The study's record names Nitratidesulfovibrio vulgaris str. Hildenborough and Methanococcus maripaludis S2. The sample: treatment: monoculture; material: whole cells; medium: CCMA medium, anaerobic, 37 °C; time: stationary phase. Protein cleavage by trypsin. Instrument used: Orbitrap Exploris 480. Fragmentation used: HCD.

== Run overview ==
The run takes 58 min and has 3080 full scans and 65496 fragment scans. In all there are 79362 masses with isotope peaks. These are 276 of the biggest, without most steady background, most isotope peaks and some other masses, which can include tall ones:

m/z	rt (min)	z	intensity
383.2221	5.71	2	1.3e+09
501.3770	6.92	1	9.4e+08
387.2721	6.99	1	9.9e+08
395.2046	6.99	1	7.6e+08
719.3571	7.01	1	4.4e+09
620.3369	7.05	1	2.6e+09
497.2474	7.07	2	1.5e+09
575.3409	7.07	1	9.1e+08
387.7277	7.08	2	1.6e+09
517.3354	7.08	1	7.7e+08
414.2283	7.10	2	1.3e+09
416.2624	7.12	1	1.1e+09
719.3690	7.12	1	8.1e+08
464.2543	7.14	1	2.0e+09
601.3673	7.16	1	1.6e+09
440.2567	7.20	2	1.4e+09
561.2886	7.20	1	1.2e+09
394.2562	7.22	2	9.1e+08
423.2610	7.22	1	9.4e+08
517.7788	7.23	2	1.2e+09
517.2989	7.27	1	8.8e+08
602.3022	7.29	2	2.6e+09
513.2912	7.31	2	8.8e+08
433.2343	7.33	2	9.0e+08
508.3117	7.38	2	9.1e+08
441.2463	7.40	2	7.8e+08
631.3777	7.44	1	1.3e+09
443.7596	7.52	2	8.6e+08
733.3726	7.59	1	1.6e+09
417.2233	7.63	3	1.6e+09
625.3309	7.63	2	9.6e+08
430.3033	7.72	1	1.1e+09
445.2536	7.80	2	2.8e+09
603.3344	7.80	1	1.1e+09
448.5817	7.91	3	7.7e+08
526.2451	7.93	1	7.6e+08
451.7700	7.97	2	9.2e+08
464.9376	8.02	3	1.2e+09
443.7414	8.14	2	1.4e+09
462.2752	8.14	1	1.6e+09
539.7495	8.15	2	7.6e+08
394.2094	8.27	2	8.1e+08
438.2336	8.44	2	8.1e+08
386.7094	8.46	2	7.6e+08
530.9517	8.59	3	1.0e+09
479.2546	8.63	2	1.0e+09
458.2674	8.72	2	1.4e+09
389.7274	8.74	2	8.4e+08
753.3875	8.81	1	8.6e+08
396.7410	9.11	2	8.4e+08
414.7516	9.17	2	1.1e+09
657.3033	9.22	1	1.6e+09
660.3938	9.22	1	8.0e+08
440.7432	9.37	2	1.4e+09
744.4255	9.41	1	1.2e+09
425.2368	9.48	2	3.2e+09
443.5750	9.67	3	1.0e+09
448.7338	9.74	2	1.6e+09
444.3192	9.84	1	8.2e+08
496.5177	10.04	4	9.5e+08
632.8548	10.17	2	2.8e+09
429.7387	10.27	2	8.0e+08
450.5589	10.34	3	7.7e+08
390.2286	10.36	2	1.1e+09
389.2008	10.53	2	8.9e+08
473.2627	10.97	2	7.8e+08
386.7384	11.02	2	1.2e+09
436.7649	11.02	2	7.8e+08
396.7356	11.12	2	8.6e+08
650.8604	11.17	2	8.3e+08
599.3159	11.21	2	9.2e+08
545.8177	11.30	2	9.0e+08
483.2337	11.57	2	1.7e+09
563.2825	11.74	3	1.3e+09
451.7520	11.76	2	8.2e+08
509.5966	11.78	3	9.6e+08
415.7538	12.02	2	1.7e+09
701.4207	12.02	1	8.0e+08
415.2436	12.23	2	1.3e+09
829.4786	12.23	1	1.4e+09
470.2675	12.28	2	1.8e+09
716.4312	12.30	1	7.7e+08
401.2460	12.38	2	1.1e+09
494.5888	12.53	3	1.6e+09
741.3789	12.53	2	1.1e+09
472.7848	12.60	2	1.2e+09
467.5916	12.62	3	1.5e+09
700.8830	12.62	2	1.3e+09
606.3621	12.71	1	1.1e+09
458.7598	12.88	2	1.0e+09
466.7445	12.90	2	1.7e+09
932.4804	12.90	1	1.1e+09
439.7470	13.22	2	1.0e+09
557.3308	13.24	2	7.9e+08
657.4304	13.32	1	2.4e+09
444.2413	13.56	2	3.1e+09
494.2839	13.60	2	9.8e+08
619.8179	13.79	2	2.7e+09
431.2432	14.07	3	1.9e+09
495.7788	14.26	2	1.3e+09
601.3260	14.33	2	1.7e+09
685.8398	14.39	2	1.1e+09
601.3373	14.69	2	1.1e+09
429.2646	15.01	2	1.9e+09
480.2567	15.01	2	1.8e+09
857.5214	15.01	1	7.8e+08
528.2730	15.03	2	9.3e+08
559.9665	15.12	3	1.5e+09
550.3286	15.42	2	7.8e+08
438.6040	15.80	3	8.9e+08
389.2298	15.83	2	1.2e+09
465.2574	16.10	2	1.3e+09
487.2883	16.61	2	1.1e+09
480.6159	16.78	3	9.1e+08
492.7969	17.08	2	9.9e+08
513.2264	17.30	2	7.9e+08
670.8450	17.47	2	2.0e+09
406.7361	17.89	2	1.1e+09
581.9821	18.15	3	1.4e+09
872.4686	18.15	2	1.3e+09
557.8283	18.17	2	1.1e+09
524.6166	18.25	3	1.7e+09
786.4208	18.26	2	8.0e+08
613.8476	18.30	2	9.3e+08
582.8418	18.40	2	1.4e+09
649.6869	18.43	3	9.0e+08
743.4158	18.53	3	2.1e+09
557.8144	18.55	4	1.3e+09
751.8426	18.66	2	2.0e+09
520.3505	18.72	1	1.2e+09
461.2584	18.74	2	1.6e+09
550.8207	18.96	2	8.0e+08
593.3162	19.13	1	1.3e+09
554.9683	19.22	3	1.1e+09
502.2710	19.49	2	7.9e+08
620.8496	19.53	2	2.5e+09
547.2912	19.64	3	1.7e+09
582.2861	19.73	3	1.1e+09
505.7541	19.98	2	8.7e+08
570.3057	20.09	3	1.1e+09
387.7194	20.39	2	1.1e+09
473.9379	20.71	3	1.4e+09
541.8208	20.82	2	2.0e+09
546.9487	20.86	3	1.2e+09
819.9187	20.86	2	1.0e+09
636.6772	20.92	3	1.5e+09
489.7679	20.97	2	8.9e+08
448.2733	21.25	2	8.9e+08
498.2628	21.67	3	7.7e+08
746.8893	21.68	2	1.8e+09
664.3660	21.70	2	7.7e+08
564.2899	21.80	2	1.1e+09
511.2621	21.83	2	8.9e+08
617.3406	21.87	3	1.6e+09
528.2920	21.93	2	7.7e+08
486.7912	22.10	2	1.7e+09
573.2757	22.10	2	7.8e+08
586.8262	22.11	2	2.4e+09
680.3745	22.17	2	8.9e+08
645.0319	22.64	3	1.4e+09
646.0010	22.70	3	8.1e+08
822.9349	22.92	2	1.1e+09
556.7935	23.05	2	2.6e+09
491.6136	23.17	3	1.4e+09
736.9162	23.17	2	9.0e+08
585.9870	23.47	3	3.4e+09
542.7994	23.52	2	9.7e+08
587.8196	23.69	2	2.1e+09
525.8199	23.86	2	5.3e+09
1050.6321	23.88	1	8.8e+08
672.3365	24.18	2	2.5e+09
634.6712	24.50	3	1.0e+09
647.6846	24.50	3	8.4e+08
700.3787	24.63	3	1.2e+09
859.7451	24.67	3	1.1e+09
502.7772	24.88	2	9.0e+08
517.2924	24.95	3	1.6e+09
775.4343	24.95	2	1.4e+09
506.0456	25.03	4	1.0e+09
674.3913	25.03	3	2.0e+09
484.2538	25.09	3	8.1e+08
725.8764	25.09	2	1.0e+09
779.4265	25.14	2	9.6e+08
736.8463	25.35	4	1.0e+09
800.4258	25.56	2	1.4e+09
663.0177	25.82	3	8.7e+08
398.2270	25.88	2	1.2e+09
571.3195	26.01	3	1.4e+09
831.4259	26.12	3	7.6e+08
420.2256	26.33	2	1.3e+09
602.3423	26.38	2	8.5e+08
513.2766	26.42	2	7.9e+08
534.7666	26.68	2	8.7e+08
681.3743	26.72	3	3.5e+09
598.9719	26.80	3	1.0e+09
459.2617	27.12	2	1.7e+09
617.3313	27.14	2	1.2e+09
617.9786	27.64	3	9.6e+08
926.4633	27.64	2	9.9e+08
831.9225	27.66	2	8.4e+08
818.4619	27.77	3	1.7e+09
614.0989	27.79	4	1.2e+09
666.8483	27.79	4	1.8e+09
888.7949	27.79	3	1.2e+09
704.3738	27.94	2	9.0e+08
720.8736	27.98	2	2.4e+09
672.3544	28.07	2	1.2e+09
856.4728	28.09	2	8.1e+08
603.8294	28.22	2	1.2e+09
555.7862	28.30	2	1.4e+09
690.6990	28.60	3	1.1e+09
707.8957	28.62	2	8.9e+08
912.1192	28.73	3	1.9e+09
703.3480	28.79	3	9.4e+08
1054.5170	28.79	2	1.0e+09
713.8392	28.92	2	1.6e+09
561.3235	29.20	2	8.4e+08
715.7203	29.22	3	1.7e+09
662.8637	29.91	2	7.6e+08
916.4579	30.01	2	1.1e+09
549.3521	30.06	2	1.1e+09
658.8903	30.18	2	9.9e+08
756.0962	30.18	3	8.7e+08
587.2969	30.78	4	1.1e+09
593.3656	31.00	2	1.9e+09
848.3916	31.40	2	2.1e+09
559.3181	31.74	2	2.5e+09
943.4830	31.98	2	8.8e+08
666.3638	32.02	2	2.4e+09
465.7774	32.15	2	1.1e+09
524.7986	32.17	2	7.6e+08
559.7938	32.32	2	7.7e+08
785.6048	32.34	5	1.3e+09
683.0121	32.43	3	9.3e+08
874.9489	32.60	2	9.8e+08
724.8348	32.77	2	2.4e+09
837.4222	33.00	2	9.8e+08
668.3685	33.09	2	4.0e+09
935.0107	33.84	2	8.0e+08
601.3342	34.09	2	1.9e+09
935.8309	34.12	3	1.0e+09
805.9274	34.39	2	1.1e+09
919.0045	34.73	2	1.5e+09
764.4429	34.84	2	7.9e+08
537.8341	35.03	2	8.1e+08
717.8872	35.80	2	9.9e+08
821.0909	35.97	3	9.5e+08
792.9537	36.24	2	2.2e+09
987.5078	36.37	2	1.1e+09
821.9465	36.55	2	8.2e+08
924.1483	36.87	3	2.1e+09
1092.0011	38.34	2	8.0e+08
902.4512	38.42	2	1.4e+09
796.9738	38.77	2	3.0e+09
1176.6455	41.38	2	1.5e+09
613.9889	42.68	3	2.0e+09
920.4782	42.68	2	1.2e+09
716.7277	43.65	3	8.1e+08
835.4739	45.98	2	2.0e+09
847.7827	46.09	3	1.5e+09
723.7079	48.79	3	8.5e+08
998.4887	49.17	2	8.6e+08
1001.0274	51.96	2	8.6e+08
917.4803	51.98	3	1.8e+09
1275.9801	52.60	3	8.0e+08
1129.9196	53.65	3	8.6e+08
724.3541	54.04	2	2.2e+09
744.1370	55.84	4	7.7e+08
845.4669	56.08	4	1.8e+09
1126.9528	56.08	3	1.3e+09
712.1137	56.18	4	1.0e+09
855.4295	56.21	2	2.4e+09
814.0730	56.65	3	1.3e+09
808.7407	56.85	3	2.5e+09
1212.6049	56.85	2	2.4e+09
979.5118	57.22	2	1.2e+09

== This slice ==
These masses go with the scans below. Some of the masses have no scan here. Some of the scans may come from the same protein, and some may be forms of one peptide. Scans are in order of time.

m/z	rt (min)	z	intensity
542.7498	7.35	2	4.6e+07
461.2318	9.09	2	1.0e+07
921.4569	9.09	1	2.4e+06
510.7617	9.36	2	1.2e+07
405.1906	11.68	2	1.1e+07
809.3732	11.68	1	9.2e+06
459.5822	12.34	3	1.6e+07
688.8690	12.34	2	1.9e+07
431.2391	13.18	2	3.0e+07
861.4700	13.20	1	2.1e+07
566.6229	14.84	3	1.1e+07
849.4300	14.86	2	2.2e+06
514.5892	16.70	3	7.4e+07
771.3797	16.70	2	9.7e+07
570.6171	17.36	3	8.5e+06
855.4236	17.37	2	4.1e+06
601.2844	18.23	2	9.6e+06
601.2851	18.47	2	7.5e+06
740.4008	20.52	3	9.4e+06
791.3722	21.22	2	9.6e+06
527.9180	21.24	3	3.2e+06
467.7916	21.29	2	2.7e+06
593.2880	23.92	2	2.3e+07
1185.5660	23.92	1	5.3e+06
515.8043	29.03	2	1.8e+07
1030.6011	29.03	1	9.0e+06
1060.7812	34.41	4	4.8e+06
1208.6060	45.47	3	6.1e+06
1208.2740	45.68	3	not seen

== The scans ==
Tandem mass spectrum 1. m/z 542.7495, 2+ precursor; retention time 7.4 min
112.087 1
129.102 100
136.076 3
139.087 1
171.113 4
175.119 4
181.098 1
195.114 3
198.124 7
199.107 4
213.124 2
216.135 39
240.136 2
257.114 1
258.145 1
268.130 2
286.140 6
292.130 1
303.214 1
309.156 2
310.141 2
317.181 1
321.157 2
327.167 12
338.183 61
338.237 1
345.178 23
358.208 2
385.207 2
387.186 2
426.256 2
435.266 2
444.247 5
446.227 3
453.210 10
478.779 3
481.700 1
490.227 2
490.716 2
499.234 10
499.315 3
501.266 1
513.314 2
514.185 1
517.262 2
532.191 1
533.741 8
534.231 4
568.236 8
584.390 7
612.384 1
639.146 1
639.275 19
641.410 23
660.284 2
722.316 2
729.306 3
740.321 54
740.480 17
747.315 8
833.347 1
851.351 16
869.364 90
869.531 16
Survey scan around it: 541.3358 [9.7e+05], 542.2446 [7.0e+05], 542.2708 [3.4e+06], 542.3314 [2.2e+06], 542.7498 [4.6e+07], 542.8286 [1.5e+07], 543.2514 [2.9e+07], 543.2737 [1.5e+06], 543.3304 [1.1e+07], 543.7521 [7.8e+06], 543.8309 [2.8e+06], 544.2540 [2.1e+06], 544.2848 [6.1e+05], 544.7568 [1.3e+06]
Peptide call: SKETADDYR [99%]
Identified fragments: 112.087 imm R-NH3, 136.076 imm Y, 175.119 y(1), 198.124 b(2)-H2O, 199.107 b(2)-NH3, 216.135 b(2), 240.136 internal KE-H2O, 258.145 internal KE, 317.181 a(3), 321.157 y(2)-NH3, 327.167 b(3)-H2O, 338.183 y(2), 345.178 b(3), 446.227 b(4), 453.210 y(3), 490.227 y(8)-H2O^2, 490.716 y(8)-NH3^2, 499.234 y(8)^2, 517.262 b(5), 533.741 prec-H2O^2, 534.231 prec-NH3^2, 568.236 y(4), 639.275 y(5), 722.316 y(6)-H2O, 729.306 b(7)-H2O, 740.321 y(6), 747.315 b(7), 851.351 y(7)-H2O, 869.364 y(7)
Probable co-eluting peptide: SKEVGPAIRK, charge 2, m/z 542.83; its peaks: 303.214 y(2), 444.247 b(4), 501.266 b(5), 584.390 y(5), 641.410 y(6), 740.480 y(7)

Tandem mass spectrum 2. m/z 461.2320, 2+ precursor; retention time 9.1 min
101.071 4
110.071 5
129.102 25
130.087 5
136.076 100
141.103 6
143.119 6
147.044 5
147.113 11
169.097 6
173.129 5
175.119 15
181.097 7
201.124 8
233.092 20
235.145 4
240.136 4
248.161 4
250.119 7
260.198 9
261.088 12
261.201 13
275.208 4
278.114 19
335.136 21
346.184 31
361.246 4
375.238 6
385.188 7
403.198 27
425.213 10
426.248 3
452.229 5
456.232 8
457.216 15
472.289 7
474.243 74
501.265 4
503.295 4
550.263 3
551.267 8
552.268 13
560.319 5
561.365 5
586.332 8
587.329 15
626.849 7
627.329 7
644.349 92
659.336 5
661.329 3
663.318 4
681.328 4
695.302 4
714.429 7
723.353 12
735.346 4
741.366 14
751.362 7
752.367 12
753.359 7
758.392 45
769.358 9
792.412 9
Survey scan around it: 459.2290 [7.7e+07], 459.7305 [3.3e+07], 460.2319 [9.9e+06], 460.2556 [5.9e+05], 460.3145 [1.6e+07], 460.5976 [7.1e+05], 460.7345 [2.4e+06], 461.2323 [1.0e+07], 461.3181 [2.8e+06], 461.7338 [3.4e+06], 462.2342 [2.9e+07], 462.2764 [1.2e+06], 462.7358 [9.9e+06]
Peptide call: YNGIQGNR [99%]
Identified fragments: 101.071 imm Q, 136.076 imm Y, 175.119 y(1), 250.119 a(2), 261.088 b(2)-NH3, 278.114 b(2), 335.136 b(3), 346.184 y(3), 452.229 prec-H2O^2, 456.232 y(4)-H2O, 457.216 y(4)-NH3, 474.243 y(4), 587.329 y(5), 644.349 y(6), 741.366 y(7)-NH3, 758.392 y(7)

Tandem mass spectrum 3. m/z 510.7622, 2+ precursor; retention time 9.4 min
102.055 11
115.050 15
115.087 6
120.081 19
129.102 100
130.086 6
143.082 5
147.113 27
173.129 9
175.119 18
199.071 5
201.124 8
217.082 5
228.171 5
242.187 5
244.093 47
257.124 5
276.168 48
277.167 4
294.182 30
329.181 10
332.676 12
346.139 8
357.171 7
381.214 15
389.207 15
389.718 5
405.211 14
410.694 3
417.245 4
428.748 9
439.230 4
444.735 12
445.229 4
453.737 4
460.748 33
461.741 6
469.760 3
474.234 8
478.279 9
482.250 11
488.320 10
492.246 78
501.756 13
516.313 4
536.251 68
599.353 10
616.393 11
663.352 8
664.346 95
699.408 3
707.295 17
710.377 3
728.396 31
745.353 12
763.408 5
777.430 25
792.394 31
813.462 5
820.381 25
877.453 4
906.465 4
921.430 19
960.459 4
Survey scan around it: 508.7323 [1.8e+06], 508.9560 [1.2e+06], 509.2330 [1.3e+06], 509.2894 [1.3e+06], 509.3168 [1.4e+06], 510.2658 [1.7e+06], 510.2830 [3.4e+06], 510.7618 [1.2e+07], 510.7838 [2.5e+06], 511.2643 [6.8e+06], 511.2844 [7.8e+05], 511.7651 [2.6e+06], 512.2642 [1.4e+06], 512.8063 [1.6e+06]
Peptide call: GGEIKMETR [99%]
Identified fragments: 102.055 imm E, 115.050 b(2), 175.119 y(1), 244.093 b(3), 276.168 y(2), 332.676 y(5)^2, 405.211 y(3), 444.735 y(7)-H2O^2, 445.229 y(7)-NH3^2, 453.737 y(7)^2, 482.250 y(8)^2, 501.756 prec-H2O^2, 536.251 y(4), 664.346 y(5), 745.353 b(7), 777.430 y(6), 906.465 y(7)
Probable co-eluting peptide: VKEM[+15.9949]VLER, charge 2, m/z 510.28; its peaks: 228.171 b(2), 417.245 y(3), 516.313 y(4), 663.352 y(5), 792.394 y(6)

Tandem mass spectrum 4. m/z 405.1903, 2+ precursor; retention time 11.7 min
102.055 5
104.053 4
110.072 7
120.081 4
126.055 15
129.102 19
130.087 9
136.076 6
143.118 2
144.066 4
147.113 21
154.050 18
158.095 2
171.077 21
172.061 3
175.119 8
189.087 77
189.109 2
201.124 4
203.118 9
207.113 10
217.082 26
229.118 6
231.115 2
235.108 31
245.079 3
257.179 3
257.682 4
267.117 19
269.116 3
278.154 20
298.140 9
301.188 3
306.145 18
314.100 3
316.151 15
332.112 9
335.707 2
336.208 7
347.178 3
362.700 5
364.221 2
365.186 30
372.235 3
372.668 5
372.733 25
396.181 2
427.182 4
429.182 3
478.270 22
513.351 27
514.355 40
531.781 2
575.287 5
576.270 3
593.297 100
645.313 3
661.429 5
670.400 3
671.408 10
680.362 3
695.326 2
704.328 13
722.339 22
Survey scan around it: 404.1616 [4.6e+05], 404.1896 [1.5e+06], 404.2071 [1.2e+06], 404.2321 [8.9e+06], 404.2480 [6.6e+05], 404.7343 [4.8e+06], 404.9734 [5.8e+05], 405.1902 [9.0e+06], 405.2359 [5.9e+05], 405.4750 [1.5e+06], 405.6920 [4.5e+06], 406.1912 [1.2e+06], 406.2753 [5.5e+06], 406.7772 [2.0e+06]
Peptide call: SEDLSMK [99%]
Identified fragments: 102.055 imm E, 104.053 imm M, 129.102 y(1)-H2O, 130.087 y(1)-NH3, 147.113 y(1), 189.087 a(2), 201.124 internal LS, 217.082 b(2), 229.118 internal DL, 245.079 internal ED, 278.154 y(2), 298.140 internal DLS-H2O, 314.100 b(3)-H2O, 316.151 internal DLS, 332.112 b(3), 347.178 y(3)-H2O, 365.186 y(3), 396.181 prec-H2O^2, 427.182 b(4)-H2O, 478.270 y(4), 575.287 y(5)-H2O, 576.270 y(5)-NH3, 593.297 y(5), 704.328 y(6)-H2O, 722.339 y(6)

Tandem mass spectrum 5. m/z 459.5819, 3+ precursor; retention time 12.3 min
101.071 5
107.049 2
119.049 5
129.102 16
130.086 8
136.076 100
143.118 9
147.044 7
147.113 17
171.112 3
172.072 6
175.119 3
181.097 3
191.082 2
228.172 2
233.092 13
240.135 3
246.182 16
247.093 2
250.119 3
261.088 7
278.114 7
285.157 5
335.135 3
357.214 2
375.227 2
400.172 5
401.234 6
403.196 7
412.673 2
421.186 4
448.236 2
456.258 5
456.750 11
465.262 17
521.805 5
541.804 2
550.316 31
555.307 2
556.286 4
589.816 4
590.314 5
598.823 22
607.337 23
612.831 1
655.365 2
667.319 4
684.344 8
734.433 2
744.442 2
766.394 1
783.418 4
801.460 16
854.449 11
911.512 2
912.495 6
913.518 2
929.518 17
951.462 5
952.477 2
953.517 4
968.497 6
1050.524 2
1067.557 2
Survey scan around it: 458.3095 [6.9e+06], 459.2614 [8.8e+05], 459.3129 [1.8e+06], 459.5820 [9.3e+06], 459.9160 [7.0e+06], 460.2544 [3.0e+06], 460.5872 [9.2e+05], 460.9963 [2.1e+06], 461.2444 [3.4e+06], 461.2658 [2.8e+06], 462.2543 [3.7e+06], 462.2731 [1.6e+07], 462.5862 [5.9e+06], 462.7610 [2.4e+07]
Relative to scan 2, the neutral mass is about 455.27 Da heavier. Recurring here: that scan's b(2) and b(3). Shifted by that mass: scan 2's y(3) to 801.460 (y(7) here), y(4) to 929.518 (y(8) here).
Peptide call: YNGIQGNRVEVK [99%]
Identified fragments: 101.071 imm Q, 129.102 y(1)-H2O, 130.086 y(1)-NH3, 136.076 imm Y, 143.118 internal GI-CO, 147.113 y(1), 171.112 internal GI, 172.072 internal NG, 228.172 y(2)-H2O, 246.182 y(2), 250.119 a(2), 261.088 b(2)-NH3, 278.114 b(2), 285.157 internal NGI, 335.135 b(3), 357.214 y(3)-H2O, 375.227 y(3), 401.234 y(7)^2, 456.258 y(8)-H2O^2, 456.750 y(8)-NH3^2, 465.262 y(8)^2, 521.805 y(9)^2, 541.804 y(10)-NH3^2, 550.316 y(10)^2, 598.823 y(11)-NH3^2, 607.337 y(11)^2, 744.442 y(6), 801.460 y(7), 911.512 y(8)-H2O, 912.495 y(8)-NH3, 929.518 y(8)

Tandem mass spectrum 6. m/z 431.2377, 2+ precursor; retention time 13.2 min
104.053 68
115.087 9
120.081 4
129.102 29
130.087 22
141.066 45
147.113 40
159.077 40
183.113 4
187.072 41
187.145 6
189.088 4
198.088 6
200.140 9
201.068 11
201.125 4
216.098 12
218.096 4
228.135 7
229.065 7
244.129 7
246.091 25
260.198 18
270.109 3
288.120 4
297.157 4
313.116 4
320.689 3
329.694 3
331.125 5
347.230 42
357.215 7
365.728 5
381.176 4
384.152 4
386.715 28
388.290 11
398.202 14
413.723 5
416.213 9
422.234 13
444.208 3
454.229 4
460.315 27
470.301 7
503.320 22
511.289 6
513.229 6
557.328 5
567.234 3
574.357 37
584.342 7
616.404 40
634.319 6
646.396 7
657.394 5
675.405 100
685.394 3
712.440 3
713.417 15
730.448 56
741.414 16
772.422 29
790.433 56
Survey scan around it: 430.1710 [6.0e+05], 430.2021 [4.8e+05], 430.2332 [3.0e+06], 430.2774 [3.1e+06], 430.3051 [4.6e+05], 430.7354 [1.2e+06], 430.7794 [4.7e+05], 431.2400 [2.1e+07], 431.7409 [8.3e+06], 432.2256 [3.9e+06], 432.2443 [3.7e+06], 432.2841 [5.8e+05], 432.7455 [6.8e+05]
Peptide call: ADTNISIK [99%]
Identified fragments: 129.102 y(1)-H2O, 130.087 y(1)-NH3, 147.113 y(1), 159.077 a(2), 183.113 internal IS-H2O, 187.072 b(2), 198.088 internal TN-H2O, 200.140 internal NI-CO, 201.125 internal IS, 216.098 internal TN, 228.135 internal NI, 260.198 y(2), 270.109 b(3)-H2O, 288.120 b(3), 313.116 internal DTN-H2O, 329.694 y(6)-NH3^2, 331.125 internal DTN, 347.230 y(3), 384.152 b(4)-H2O, 386.715 y(7)-H2O^2, 416.213 internal TNIS, 422.234 prec-H2O^2, 444.208 internal DTNI, 460.315 y(4), 557.328 y(5)-NH3, 574.357 y(5), 657.394 y(6)-H2O, 675.405 y(6), 772.422 y(7)-H2O, 790.433 y(7)

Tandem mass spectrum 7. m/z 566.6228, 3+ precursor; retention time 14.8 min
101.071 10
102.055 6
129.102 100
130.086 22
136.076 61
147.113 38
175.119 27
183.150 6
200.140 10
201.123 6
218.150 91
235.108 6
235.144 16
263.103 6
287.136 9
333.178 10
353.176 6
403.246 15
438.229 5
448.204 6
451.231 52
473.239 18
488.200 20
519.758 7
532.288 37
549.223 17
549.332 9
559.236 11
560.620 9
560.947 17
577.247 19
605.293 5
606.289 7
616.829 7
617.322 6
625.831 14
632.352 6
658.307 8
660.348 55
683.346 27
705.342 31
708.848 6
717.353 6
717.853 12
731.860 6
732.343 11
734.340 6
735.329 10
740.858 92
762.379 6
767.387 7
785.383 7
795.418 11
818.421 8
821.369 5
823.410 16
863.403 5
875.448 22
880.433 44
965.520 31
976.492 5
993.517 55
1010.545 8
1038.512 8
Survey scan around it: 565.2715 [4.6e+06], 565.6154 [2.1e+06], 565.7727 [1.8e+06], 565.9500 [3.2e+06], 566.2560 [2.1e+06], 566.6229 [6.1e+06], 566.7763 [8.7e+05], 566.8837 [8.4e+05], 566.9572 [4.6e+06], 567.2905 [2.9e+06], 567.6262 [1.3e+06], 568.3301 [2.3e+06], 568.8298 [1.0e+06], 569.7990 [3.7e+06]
Peptide call: RFVEQYGIKEDDAK [99%]
Identified fragments: 101.071 imm Q, 102.055 imm E, 129.102 y(1)-H2O, 130.086 y(1)-NH3, 136.076 imm Y, 147.113 y(1), 200.140 y(2)-H2O, 201.123 y(2)-NH3, 218.150 y(2), 333.178 y(3), 353.176 y(6)^2, 403.246 b(3), 438.229 y(8)^2, 448.204 y(4), 488.200 internal KEDD, 519.758 y(9)^2, 532.288 b(4), 559.236 y(5)-H2O, 560.620 prec-H2O^3, 560.947 prec-NH3^3, 577.247 y(5), 616.829 b(10)-H2O^2, 617.322 b(10)-NH3^2, 625.831 b(10)^2, 632.352 a(5), 660.348 b(5), 683.346 b(11)^2, 705.342 y(6), 731.860 b(12)-H2O^2, 732.343 b(12)-NH3^2, 740.858 b(12)^2, 762.379 y(13)-H2O^2, 795.418 a(6), 818.421 y(7), 823.410 b(6), 863.403 b(7)-NH3, 875.448 y(8), 880.433 b(7), 965.520 a(8), 976.492 b(8)-NH3, 993.517 b(8), 1038.512 y(9)

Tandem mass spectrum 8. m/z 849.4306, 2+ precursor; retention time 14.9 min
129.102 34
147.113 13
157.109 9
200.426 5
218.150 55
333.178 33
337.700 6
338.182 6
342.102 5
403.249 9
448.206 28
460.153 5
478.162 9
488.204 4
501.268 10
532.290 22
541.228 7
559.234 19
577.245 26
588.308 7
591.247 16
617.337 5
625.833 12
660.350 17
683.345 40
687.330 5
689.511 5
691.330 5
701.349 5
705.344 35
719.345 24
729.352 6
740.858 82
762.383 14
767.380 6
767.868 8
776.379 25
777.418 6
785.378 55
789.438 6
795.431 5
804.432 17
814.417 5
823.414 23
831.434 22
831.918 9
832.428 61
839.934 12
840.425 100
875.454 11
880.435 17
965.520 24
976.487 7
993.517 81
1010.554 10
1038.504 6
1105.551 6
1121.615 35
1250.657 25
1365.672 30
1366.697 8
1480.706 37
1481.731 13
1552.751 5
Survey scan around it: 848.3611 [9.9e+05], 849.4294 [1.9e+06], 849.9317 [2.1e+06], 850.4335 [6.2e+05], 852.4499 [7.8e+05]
The same neutral mass as scan 7, in a different charge state and at about the same time. The peaks in common include that scan's y(1), y(2), y(3), y(4), y(5), y(6), y(8) and y(9).
Peptide call: RFVEQYGIKEDDAK [99%]
Identified fragments: 129.102 y(1)-H2O, 147.113 y(1), 218.150 y(2), 333.178 y(3), 403.249 b(3), 448.206 y(4), 488.204 internal KEDD, 532.290 b(4), 559.234 y(5)-H2O, 577.245 y(5), 625.833 b(10)^2, 660.350 b(5), 683.345 b(11)^2, 687.330 y(6)-H2O, 705.344 y(6), 740.858 b(12)^2, 762.383 y(13)-H2O^2, 767.380 b(13)-H2O^2, 767.868 b(13)-NH3^2, 776.379 b(13)^2, 823.414 b(6), 840.425 prec-H2O^2, 875.454 y(8), 880.435 b(7), 965.520 a(8), 976.487 b(8)-NH3, 993.517 b(8), 1038.504 y(9), 1121.615 b(9), 1250.657 b(10), 1365.672 b(11), 1480.706 b(12)

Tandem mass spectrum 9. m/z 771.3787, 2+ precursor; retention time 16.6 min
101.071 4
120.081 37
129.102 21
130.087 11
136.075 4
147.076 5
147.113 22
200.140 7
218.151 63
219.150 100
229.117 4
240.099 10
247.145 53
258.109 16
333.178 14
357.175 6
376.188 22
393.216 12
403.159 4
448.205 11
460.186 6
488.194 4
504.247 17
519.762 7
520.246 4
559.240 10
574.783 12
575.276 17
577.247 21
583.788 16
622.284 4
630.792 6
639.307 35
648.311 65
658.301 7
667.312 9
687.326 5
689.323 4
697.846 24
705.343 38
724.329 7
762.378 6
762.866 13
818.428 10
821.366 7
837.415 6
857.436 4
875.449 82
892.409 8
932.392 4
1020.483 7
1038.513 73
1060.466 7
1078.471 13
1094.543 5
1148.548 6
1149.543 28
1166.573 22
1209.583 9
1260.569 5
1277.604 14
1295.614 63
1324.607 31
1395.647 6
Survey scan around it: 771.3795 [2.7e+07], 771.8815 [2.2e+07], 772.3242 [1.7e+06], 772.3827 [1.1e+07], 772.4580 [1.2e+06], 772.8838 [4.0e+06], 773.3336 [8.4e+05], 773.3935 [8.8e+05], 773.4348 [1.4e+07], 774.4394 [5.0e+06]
Relative to scan 7, this peptide measures about 156.10 Da lighter. Shared peaks include that scan's y(3), y(4), y(5), y(6), y(7), y(8), y(9) and y(9)^2. Shifted by that mass: that scan's b(3) to 247.145 (b(2) here), b(4) to 376.188 (b(3) here), b(5) to 504.247 (b(4) here), b(6) to 667.312 (b(5) here), b(7) to 724.329 (b(6) here).
Peptide call: FVEQYGIKEDDAK [99%]
Identified fragments: 101.071 imm Q, 120.081 imm F, 129.102 y(1)-H2O, 130.087 y(1)-NH3, 136.075 imm Y, 147.113 y(1), 200.140 y(2)-H2O, 218.151 y(2), 219.150 a(2), 229.117 internal VE, 240.099 internal EQ-H2O, 247.145 b(2), 258.109 internal EQ, 333.178 y(3), 357.175 internal VEQ, 376.188 b(3), 448.205 y(4), 504.247 b(4), 519.762 y(9)^2, 559.240 y(5)-H2O, 574.783 y(10)-H2O^2, 575.276 y(10)-NH3^2, 577.247 y(5), 583.788 y(10)^2, 639.307 y(11)-H2O^2, 648.311 y(11)^2, 667.312 b(5), 687.326 y(6)-H2O, 689.323 b(12)-H2O^2, 697.846 y(12)^2, 705.343 y(6), 724.329 b(6), 762.378 prec-H2O^2, 762.866 prec-NH3^2, 818.428 y(7), 837.415 b(7), 857.436 y(8)-H2O, 875.449 y(8), 1038.513 y(9), 1149.543 y(10)-NH3, 1166.573 y(10), 1209.583 b(10), 1277.604 y(11)-H2O, 1295.614 y(11), 1324.607 b(11), 1395.647 b(12)

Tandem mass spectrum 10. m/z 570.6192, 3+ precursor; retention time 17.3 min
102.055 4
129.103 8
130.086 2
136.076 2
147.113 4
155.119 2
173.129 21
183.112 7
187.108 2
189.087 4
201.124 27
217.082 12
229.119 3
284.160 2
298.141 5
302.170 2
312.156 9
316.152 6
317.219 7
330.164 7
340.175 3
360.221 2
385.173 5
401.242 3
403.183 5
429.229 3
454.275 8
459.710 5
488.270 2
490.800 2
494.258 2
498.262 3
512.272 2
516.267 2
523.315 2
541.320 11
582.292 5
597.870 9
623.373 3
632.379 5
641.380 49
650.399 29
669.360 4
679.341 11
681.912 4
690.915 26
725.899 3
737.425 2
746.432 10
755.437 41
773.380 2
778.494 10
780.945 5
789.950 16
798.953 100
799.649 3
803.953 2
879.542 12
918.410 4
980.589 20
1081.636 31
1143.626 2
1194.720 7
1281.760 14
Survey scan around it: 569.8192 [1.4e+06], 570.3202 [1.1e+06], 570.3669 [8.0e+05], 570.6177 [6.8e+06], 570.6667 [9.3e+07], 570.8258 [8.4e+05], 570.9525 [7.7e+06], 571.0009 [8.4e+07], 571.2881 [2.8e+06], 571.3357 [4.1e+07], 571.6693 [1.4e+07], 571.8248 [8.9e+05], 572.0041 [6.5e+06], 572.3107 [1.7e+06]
Peptide call: KHYNYPDLPSGYQK [90%]
Identified fragments: 129.103 y(1)-H2O, 130.086 y(1)-NH3, 136.076 imm Y, 147.113 y(1), 340.175 y(6)^2, 429.229 b(3), 459.710 b(7)^2, 582.292 y(5), 679.341 y(6), 918.410 b(7)

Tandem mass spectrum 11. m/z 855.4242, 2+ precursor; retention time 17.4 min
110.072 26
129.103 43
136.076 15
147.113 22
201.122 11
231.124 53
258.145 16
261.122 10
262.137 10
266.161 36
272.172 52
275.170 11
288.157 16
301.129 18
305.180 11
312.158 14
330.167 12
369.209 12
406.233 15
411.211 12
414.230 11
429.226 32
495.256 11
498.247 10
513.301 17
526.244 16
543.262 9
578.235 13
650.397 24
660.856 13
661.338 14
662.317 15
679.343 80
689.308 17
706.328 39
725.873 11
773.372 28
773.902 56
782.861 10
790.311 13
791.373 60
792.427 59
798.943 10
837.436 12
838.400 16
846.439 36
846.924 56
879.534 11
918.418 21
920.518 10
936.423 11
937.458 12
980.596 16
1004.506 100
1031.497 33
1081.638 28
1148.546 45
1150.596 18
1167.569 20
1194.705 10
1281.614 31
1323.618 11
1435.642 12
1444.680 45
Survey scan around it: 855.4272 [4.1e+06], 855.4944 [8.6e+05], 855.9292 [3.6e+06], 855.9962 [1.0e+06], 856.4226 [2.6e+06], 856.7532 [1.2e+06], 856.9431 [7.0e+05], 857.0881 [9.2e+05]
The same neutral mass as scan 10, at another charge and at about the same time. Shared peaks include scan 10's b(3), b(7), y(1) and y(6).
Peptide call: KHYNYPDLPSGYQK [99%]
Identified fragments: 110.072 imm H, 129.103 y(1)-H2O, 136.076 imm Y, 147.113 y(1), 258.145 y(2)-NH3, 261.122 internal YP, 266.161 b(2), 275.170 y(2), 301.129 internal HY, 411.211 b(3)-H2O, 429.226 b(3), 495.256 y(4), 526.244 b(4)-NH3, 578.235 internal HYNY, 661.338 y(6)-H2O, 662.317 y(6)-NH3, 679.343 y(6), 689.308 b(5)-NH3, 706.328 b(5), 782.861 y(13)-NH3^2, 791.373 y(13)^2, 792.427 y(7), 918.418 b(7), 1004.506 y(9), 1031.497 b(8), 1167.569 y(10), 1281.614 y(11), 1444.680 y(12)
Probable co-eluting peptide: ISEVSLTTTKPVHGLK, charge 2, m/z 855.49; its peaks: 201.122 b(2), 330.167 b(3), 650.397 y(6), 980.596 y(9), 1081.638 y(10)

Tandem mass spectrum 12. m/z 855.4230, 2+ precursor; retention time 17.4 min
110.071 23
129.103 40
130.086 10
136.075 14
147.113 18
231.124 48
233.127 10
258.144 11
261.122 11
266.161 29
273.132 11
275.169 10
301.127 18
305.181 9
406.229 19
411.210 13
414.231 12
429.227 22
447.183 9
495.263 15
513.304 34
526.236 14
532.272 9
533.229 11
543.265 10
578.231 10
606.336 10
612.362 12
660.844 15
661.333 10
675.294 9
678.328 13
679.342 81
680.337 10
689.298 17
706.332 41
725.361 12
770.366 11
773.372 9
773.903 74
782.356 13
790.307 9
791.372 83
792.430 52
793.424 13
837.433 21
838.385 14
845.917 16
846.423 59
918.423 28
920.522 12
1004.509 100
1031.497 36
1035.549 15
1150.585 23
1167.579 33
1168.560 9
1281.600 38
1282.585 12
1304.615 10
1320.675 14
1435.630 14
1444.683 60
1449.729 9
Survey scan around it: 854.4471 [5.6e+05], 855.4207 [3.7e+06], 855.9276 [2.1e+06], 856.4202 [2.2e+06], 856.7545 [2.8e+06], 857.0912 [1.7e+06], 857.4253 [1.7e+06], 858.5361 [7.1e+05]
The same precursor as scan 11 and at about the same time. The peaks in common include that scan's y(4), y(6), y(7), y(9), y(10), y(11), y(12) and y(13)^2.
Peptide call: KHYNYPDLPSGYQK [99%]
Identified fragments: 110.071 imm H, 129.103 y(1)-H2O, 130.086 y(1)-NH3, 136.075 imm Y, 147.113 y(1), 233.127 internal YP-CO, 258.144 y(2)-NH3, 261.122 internal YP, 266.161 b(2), 275.169 y(2), 411.210 b(3)-H2O, 429.227 b(3), 495.263 y(4), 526.236 b(4)-NH3, 543.265 b(4), 661.333 y(6)-H2O, 679.342 y(6), 689.298 b(5)-NH3, 706.332 b(5), 773.372 b(13)-H2O^2, 782.356 b(13)^2, 791.372 y(13)^2, 792.430 y(7), 846.423 prec-H2O^2, 918.423 b(7), 1004.509 y(9), 1031.497 b(8), 1167.579 y(10), 1281.600 y(11), 1444.683 y(12)

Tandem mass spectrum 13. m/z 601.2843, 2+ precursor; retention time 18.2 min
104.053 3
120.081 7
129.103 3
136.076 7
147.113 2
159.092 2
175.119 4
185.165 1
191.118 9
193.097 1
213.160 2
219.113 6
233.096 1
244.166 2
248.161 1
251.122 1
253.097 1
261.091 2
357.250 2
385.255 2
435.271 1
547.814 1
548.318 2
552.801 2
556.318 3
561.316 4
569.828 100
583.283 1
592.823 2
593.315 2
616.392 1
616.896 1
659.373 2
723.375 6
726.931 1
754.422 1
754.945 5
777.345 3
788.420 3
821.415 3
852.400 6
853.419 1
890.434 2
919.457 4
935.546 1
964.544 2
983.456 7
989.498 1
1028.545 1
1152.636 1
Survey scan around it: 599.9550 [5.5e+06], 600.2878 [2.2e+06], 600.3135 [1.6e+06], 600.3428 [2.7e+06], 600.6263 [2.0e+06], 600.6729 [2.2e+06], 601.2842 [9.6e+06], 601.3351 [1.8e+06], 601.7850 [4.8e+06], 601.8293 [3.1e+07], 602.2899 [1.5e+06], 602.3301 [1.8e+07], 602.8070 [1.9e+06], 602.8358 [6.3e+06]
Peptide call: AFMESQM[+15.9949]ITK [99%]
Identified fragments: 104.053 imm M, 120.081 imm F, 129.103 y(1)-H2O, 147.113 y(1), 191.118 a(2), 219.113 b(2), 248.161 y(2), 659.373 y(6)-CH4SO, 723.375 y(6), 788.420 y(7)-CH4SO, 919.457 y(8)-CH4SO, 983.456 y(8)

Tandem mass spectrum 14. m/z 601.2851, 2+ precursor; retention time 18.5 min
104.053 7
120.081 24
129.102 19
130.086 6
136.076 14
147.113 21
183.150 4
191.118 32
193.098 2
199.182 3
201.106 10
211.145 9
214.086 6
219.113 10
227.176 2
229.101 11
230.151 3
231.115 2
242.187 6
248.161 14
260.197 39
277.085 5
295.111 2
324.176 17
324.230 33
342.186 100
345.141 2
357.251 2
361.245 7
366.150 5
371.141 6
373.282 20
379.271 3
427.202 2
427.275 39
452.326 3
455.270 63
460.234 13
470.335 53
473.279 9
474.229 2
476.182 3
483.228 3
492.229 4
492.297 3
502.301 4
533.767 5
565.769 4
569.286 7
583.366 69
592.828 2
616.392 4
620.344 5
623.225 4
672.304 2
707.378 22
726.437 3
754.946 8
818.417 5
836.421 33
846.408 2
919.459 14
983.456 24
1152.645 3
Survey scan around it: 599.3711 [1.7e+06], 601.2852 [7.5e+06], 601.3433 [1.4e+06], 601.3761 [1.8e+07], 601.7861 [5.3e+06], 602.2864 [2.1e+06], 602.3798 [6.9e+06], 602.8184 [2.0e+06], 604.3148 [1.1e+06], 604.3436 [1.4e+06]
The same precursor as scan 13 and at about the same time. A modification may sit on another residue here, which would move the fragments between the two sites. Shared peaks include that scan's b(2), y(1), y(2) and y(8).
Peptide call: AFM[+15.9949]ESQMITK [99%]
Identified fragments: 104.053 imm M, 120.081 imm F, 129.102 y(1)-H2O, 130.086 y(1)-NH3, 147.113 y(1), 191.118 a(2), 201.106 b(2)-H2O, 219.113 b(2), 230.151 y(2)-H2O, 248.161 y(2), 345.141 internal ESQ, 361.245 y(3), 366.150 b(3), 460.234 y(8)-CH4SO^2, 476.182 internal ESQM, 483.228 y(8)-H2O^2, 492.229 y(8)^2, 533.767 y(9)-CH4SO^2, 565.769 y(9)^2, 569.286 prec-CH4SO^2, 620.344 y(5), 707.378 y(6), 818.417 y(7)-H2O, 836.421 y(7), 919.459 y(8)-CH4SO, 983.456 y(8)

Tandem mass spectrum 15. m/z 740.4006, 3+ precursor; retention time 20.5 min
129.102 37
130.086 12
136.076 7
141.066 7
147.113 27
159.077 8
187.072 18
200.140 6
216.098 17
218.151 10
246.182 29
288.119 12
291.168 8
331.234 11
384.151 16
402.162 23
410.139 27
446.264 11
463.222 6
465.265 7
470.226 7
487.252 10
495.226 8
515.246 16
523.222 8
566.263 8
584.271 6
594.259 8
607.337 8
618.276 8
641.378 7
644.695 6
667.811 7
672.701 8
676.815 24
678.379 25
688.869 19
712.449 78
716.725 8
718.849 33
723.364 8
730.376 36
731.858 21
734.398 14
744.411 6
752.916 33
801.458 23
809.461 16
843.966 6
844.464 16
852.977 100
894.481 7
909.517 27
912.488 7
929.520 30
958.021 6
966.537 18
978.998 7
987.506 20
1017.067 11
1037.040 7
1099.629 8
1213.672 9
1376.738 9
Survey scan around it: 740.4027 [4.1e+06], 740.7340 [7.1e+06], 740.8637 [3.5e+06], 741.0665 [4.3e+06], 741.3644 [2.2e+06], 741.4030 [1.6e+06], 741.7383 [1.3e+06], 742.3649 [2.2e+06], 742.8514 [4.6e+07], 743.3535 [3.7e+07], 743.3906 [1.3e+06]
Compared with scan 5, this peptide measures about 842.46 Da heavier. The peaks in common include that scan's y(1), y(2), y(7), y(8), y(8)^2 and y(11)^2.
Peptide call: ADTNISIKYNGIQGNRVEVK [99%]
Identified fragments: 129.102 y(1)-H2O, 130.086 y(1)-NH3, 136.076 imm Y, 147.113 y(1), 159.077 a(2), 187.072 b(2), 216.098 internal TN, 246.182 y(2), 288.119 b(3), 384.151 b(4)-H2O, 402.162 b(4), 465.265 y(8)^2, 487.252 a(5), 515.246 b(5), 584.271 b(6)-H2O, 607.337 y(11)^2, 644.695 y(17)^3, 678.379 y(18)^3, 688.869 y(12)^2, 734.398 prec-H2O^3, 744.411 y(13)-NH3^2, 752.916 y(13)^2, 801.458 y(7), 809.461 y(14)^2, 843.966 y(15)-H2O^2, 844.464 y(15)-NH3^2, 852.977 y(15)^2, 909.517 y(16)^2, 912.488 y(8)-NH3, 929.520 y(8), 958.021 y(17)-NH3^2, 966.537 y(17)^2, 978.998 b(18)-NH3^2, 987.506 b(18)^2, 1017.067 y(18)^2, 1037.040 b(19)^2, 1099.629 y(10), 1213.672 y(11), 1376.738 y(12)

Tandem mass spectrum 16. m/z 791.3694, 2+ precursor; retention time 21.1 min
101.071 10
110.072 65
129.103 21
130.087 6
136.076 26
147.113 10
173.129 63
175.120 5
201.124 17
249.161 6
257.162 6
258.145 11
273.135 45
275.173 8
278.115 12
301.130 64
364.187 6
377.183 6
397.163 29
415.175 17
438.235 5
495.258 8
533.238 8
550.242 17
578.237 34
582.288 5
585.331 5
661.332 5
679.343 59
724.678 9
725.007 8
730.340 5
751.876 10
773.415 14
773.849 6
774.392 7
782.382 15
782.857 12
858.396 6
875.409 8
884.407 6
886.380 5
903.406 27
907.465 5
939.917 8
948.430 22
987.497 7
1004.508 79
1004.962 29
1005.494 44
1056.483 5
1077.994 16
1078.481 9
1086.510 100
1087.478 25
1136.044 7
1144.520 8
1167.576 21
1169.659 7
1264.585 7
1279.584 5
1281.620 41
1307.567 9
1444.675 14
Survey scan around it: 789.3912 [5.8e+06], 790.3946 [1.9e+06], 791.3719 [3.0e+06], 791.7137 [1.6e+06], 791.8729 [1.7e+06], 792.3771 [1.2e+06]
Relative to scan 12, the neutral mass is about 128.11 Da lighter. Recurring here: scan 12's y(1), y(2), y(4), y(6), y(9), y(10), y(11) and y(12). Shifted by that mass: that scan's b(5) to 578.237 (b(4) here), b(8) to 903.406 (b(7) here).
Peptide call: HYNYPDLPSGYQK [99%]
Identified fragments: 101.071 imm Q, 110.072 imm H, 129.103 y(1)-H2O, 130.087 y(1)-NH3, 136.076 imm Y, 147.113 y(1), 257.162 y(2)-H2O, 258.145 y(2)-NH3, 273.135 a(2), 275.173 y(2), 278.115 internal YN, 301.130 b(2), 397.163 b(3)-H2O, 415.175 b(3), 438.235 y(3), 495.258 y(4), 533.238 internal PSGYQ, 550.242 a(4), 578.237 b(4), 582.288 y(5), 661.332 y(6)-H2O, 679.343 y(6), 782.857 prec-NH3^2, 875.409 a(7), 886.380 b(7)-NH3, 903.406 b(7), 907.465 y(8), 987.497 y(9)-NH3, 1004.508 y(9), 1087.478 b(9), 1144.520 b(10), 1167.576 y(10), 1264.585 y(11)-NH3, 1279.584 a(11), 1281.620 y(11), 1307.567 b(11), 1444.675 y(12)

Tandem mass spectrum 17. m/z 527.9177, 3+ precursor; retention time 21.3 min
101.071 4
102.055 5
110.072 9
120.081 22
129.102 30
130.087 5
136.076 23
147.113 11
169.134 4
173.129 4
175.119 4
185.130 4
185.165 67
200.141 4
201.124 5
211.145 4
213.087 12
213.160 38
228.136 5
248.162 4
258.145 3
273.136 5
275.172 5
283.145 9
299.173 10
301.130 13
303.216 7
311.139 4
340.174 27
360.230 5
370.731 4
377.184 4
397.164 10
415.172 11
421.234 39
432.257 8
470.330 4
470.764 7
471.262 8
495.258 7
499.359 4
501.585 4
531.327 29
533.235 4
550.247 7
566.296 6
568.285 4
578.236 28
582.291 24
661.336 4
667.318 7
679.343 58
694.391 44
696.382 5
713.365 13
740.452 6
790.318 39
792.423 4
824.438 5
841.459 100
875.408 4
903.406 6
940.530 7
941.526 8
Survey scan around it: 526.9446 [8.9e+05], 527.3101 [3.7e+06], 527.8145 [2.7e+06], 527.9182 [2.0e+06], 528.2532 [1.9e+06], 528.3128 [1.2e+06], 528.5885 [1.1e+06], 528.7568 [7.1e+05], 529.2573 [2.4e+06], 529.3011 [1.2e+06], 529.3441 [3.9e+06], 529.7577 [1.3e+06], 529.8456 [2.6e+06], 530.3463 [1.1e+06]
Same neutral mass as scan 16, at another charge and at about the same time. Recurring here: that scan's b(3), b(4), b(7), y(1), y(2), y(4), y(5) and y(6).
Peptide call: HYNYPDLPSGYQK [99%]
Identified fragments: 101.071 imm Q, 110.072 imm H, 129.102 y(1)-H2O, 130.087 y(1)-NH3, 136.076 imm Y, 147.113 y(1), 258.145 y(2)-NH3, 273.136 a(2), 275.172 y(2), 301.130 b(2), 340.174 y(6)^2, 397.164 b(3)-H2O, 415.172 b(3), 495.258 y(4), 533.235 internal PSGYQ, 578.236 b(4), 582.291 y(5), 661.336 y(6)-H2O, 679.343 y(6), 790.318 b(6), 792.423 y(7), 875.408 a(7), 903.406 b(7)
Probable co-eluting peptide: LVFYVERK, charge 2, m/z 527.31; its peaks: 213.160 b(2), 303.216 y(2), 360.230 b(3), 432.257 y(3), 531.327 y(4), 694.391 y(5), 841.459 y(6), 940.530 y(7)

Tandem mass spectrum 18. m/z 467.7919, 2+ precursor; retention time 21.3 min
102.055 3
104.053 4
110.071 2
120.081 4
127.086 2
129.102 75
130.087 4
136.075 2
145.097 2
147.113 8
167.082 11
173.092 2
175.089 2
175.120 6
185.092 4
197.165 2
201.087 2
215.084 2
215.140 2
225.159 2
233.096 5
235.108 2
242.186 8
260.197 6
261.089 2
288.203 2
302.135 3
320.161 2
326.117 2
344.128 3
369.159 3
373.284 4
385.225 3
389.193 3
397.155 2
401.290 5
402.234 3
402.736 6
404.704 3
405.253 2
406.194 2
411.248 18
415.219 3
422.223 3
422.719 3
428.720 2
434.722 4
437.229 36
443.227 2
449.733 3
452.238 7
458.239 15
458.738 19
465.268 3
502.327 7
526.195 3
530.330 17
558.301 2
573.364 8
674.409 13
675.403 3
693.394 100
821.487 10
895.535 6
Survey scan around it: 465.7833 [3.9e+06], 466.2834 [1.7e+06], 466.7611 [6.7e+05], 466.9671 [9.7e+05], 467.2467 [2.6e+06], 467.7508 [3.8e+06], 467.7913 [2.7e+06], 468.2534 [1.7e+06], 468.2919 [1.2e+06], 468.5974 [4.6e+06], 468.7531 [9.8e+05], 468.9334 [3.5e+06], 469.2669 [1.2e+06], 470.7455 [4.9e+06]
Peptide call: LKYELIR [99%]
Identified fragments: 102.055 imm E, 136.075 imm Y, 175.120 y(1), 225.159 b(2)-NH3, 242.186 b(2), 288.203 y(2), 401.290 y(3), 402.736 y(6)-NH3^2, 405.253 b(3), 411.248 y(6)^2, 530.330 y(4), 693.394 y(5), 821.487 y(6)

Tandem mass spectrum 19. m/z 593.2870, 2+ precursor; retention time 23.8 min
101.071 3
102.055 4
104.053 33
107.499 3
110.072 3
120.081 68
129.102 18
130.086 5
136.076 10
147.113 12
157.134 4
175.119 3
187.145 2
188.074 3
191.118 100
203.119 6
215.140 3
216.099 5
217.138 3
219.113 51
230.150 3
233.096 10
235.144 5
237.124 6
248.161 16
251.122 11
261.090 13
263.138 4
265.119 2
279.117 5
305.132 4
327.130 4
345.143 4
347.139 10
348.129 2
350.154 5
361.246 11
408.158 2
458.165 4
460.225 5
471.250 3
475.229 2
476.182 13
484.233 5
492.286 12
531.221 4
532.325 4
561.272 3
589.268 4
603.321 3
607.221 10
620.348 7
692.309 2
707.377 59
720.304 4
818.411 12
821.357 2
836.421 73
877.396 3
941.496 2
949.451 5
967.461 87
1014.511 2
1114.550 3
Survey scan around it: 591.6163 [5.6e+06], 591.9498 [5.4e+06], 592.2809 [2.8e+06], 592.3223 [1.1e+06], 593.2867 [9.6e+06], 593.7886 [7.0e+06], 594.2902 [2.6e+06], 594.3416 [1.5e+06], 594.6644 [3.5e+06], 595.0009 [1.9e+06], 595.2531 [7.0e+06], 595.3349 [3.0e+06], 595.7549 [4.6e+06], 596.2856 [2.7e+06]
Against scan 13, this peptide measures about 15.99 Da lighter. Recurring here: that scan's b(2), y(1) and y(2). Shifted by that mass: scan 13's y(6) to 707.377, y(8) to 967.461.
Peptide call: AFMESQMITK [99%]
Identified fragments: 101.071 imm Q, 102.055 imm E, 104.053 imm M, 120.081 imm F, 129.102 y(1)-H2O, 130.086 y(1)-NH3, 147.113 y(1), 187.145 internal IT-CO, 191.118 a(2), 215.140 internal IT, 216.099 internal SQ, 219.113 b(2), 230.150 y(2)-H2O, 233.096 internal ME-CO, 248.161 y(2), 251.122 internal FM-CO, 261.090 internal ME, 279.117 internal FM, 327.130 internal ESQ-H2O, 345.143 internal ESQ, 347.139 internal SQM, 350.154 b(3), 361.246 y(3), 408.158 internal FME, 460.225 internal SQMI, 475.229 y(8)-H2O^2, 476.182 internal MESQ, 484.233 y(8)^2, 492.286 y(4), 603.321 y(5)-NH3, 620.348 y(5), 707.377 y(6), 818.411 y(7)-H2O, 836.421 y(7), 949.451 y(8)-H2O, 967.461 y(8)

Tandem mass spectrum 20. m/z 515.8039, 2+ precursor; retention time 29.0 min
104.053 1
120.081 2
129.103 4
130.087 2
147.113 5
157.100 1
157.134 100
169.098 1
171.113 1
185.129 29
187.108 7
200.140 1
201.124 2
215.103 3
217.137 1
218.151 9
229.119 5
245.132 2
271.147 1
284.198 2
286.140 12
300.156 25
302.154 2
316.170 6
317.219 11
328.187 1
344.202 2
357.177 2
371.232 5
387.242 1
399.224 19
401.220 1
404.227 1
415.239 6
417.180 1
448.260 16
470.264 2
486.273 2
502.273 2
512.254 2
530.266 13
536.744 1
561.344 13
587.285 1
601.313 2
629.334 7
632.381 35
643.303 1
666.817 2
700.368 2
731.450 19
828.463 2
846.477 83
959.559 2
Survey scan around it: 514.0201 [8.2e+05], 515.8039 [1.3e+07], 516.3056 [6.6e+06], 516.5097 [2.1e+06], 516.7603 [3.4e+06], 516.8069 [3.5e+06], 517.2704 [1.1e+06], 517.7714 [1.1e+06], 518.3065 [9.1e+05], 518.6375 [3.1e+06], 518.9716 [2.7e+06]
Peptide call: AIDVAIMVAK [99%]
Identified fragments: 104.053 imm M, 129.103 y(1)-H2O, 130.087 y(1)-NH3, 147.113 y(1), 157.134 a(2), 171.113 internal VA, 185.129 b(2), 187.108 internal DV-CO, 200.140 y(2)-H2O, 201.124 y(2)-NH3, 215.103 internal DV, 217.137 internal IM-CO, 218.151 y(2), 229.119 internal ID, 245.132 internal IM, 284.198 internal VAI, 286.140 internal DVA, 300.156 b(3), 302.154 internal MVA, 316.170 internal AIM, 317.219 y(3), 328.187 internal IDV, 344.202 internal IMV, 371.232 a(4), 399.224 b(4), 415.239 internal VAIM, 448.260 y(4), 470.264 b(5), 561.344 y(5), 632.381 y(6), 731.450 y(7), 828.463 y(8)-H2O, 846.477 y(8), 959.559 y(9)

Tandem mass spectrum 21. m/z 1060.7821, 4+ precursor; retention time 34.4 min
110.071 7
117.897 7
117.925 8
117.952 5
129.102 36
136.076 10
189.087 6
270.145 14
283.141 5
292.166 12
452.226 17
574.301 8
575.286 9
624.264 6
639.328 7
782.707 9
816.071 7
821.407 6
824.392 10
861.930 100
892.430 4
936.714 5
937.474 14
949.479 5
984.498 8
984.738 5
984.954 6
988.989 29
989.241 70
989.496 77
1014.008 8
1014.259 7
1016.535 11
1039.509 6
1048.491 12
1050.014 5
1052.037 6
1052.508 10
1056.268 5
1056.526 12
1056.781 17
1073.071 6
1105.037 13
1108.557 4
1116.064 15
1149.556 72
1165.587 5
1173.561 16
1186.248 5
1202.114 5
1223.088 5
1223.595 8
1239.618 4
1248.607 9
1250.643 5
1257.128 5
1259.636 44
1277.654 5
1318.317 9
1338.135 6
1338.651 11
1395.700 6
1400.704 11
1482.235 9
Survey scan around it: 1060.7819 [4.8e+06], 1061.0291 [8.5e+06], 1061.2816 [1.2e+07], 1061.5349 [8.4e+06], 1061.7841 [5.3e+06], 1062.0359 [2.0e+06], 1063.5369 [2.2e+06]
Peptide call: TSVPIGEHGTFLGVGITEVHLEEDPGQYKPDLGTVDYNR [99%]
Identified fragments: 110.071 imm H, 136.076 imm Y, 189.087 b(2), 270.145 b(3)-H2O, 283.141 internal PGQ, 292.166 internal YK, 452.226 y(3), 574.301 internal PGQYK, 575.286 y(10)^2, 639.328 y(11)^2, 782.707 y(20)^3, 821.407 b(8), 824.392 y(7), 861.930 y(15)^2, 892.430 y(23)^3, 937.474 y(8), 988.989 y(36)^4, 989.241 y(36)^4 isotope, 989.496 y(36)^4 2nd isotope, 1016.535 b(20)^2, 1048.491 y(18)^2, 1052.508 y(9), 1056.268 prec-H2O^4, 1056.526 prec-NH3^4, 1056.781 prec-NH3^4 isotope, 1073.071 b(21)^2, 1105.037 y(19)^2, 1108.557 b(11)-H2O, 1149.556 y(10), 1173.561 y(20)^2, 1186.248 y(32)^3, 1202.114 b(23)^2, 1223.088 y(21)^2, 1223.595 y(21)^2 isotope, 1239.618 b(12), 1250.643 b(24)-H2O^2, 1259.636 b(24)^2, 1277.654 y(11), 1318.317 y(36)^3, 1338.135 y(23)^2, 1400.704 b(27)^2, 1482.235 b(28)^2

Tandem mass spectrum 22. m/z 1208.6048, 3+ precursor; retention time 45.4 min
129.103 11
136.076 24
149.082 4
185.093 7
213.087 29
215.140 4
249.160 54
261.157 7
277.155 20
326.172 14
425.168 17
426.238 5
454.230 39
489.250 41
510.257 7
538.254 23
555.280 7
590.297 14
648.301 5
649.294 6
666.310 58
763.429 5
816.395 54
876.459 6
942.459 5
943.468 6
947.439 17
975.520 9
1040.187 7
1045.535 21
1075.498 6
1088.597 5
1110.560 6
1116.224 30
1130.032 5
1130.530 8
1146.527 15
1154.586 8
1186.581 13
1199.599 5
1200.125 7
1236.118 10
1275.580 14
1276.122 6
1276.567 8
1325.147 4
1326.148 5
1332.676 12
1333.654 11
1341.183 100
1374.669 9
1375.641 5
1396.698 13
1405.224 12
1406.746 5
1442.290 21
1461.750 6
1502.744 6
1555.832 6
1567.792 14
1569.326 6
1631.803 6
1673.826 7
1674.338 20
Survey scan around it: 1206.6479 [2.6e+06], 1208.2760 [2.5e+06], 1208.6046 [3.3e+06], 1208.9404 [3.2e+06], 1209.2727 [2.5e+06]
Peptide call: YIPDPDLQPIVLNNNWVEKVEAQMPETPMNK selected as M+1 [90%]
Identified fragments: 129.103 y(1)-H2O, 136.076 imm Y, 185.093 internal PD-CO, 213.087 internal PD, 249.160 a(2), 261.157 y(2), 277.155 b(2), 326.172 internal IPD, 425.168 internal PDPD, 454.230 internal PDLQ, 489.250 y(4), 538.254 y(9)^2, 590.297 y(5), 666.310 internal PDPDLQ, 816.395 y(7), 942.459 b(8), 943.468 b(8) isotope, 947.439 y(8), 1075.498 y(9), 1116.224 y(29)^3, 1130.032 y(19)^2, 1130.530 y(19)^2 isotope, 1146.527 y(10), 1186.581 y(20)^2, 1236.118 y(21)^2, 1275.580 y(11), 1332.676 y(23)-NH3^2, 1341.183 y(23)^2, 1374.669 y(12), 1396.698 y(24)-NH3^2, 1405.224 y(24)^2, 1461.750 y(25)^2, 1502.744 y(13), 1567.792 b(27)^2, 1631.803 y(14), 1673.826 y(29)^2, 1674.338 y(29)^2 isotope

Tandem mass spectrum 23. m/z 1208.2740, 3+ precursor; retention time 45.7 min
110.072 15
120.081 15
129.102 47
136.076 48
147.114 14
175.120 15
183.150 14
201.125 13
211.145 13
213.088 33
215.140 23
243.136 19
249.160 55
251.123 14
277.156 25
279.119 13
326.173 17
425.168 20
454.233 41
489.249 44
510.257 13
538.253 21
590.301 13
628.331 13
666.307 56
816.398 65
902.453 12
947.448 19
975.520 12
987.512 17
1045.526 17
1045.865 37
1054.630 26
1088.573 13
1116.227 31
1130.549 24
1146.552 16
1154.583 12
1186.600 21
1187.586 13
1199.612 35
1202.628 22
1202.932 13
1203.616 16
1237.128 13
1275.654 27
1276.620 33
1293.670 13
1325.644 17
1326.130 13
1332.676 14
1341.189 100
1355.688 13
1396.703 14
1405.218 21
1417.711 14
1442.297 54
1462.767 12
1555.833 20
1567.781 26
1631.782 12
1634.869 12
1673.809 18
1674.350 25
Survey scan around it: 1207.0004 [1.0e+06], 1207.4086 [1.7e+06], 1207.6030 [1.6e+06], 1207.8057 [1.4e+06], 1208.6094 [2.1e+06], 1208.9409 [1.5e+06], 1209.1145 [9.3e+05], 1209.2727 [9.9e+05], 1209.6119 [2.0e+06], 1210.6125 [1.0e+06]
Peptide call: YIPDPDLQPIVLNNNWVEKVEAQMPETPMNK [90%]
Identified fragments: 129.102 y(1)-H2O, 136.076 imm Y, 147.114 y(1), 249.160 a(2), 277.156 b(2), 326.173 internal IPD, 425.168 internal PDPD, 454.233 internal PDLQ, 489.249 y(4), 538.253 y(9)^2, 590.301 y(5), 816.398 y(7), 947.448 y(8), 1116.227 y(29)^3, 1146.552 y(10), 1186.600 y(20)^2, 1332.676 y(23)-NH3^2, 1341.189 y(23)^2, 1396.703 y(24)-NH3^2, 1405.218 y(24)^2, 1567.781 b(27)^2, 1631.782 y(14), 1673.809 y(29)^2

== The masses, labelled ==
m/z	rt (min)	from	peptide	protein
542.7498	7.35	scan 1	SKETADDYR	gatB
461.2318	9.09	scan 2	YNGIQGNR	gatB
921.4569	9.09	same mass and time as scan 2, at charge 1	YNGIQGNR	gatB
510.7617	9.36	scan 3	GGEIKMETR	gatB
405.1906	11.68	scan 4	SEDLSMK	gatB
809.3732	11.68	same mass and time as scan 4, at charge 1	SEDLSMK	gatB
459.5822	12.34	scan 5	YNGIQGNRVEVK	gatB
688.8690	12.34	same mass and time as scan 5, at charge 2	YNGIQGNRVEVK	gatB
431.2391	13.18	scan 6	ADTNISIK	gatB
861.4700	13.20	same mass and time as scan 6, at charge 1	ADTNISIK	gatB
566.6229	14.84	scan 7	RFVEQYGIKEDDAK	gatB
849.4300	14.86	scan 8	RFVEQYGIKEDDAK	gatB
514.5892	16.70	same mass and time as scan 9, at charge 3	FVEQYGIKEDDAK	gatB
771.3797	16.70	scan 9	FVEQYGIKEDDAK	gatB
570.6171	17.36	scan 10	KHYNYPDLPSGYQK	gatB
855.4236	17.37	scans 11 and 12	KHYNYPDLPSGYQK	gatB
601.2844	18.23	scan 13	AFMESQM[+15.9949]ITK	gatB
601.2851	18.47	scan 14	AFM[+15.9949]ESQMITK	gatB
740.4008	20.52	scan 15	ADTNISIKYNGIQGNRVEVK	gatB
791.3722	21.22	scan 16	HYNYPDLPSGYQK	gatB
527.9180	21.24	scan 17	HYNYPDLPSGYQK	gatB
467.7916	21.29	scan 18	LKYELIR	gatB
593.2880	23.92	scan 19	AFMESQMITK	gatB
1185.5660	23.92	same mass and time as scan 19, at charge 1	AFMESQMITK	gatB
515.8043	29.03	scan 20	AIDVAIMVAK	gatB
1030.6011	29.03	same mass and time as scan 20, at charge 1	AIDVAIMVAK	gatB
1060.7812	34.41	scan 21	TSVPIGEHGTFLGVGITEVHLEEDPGQYKPDLGTVDYNR	gatB
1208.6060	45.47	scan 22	YIPDPDLQPIVLNNNWVEKVEAQMPETPMNK selected as M+1	gatB
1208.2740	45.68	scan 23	YIPDPDLQPIVLNNNWVEKVEAQMPETPMNK	gatB

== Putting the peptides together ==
- Scans 1, 2, 3, 4, 5, 6, 7, 8, 9, 10, 11, 12, 13, 14, 15, 16, 17, 18, 19, 20, 21, 22 and 23: 16 peptides of Aspartyl/glutamyl-tRNA(Asn/Gln) amidotransferase subunit B (gatB, P61350). These scans cover residues 2-8, 59-68, 85-137, 182-201, 213-219, 227-245, 249-288 and 291-304 of its 469 residues.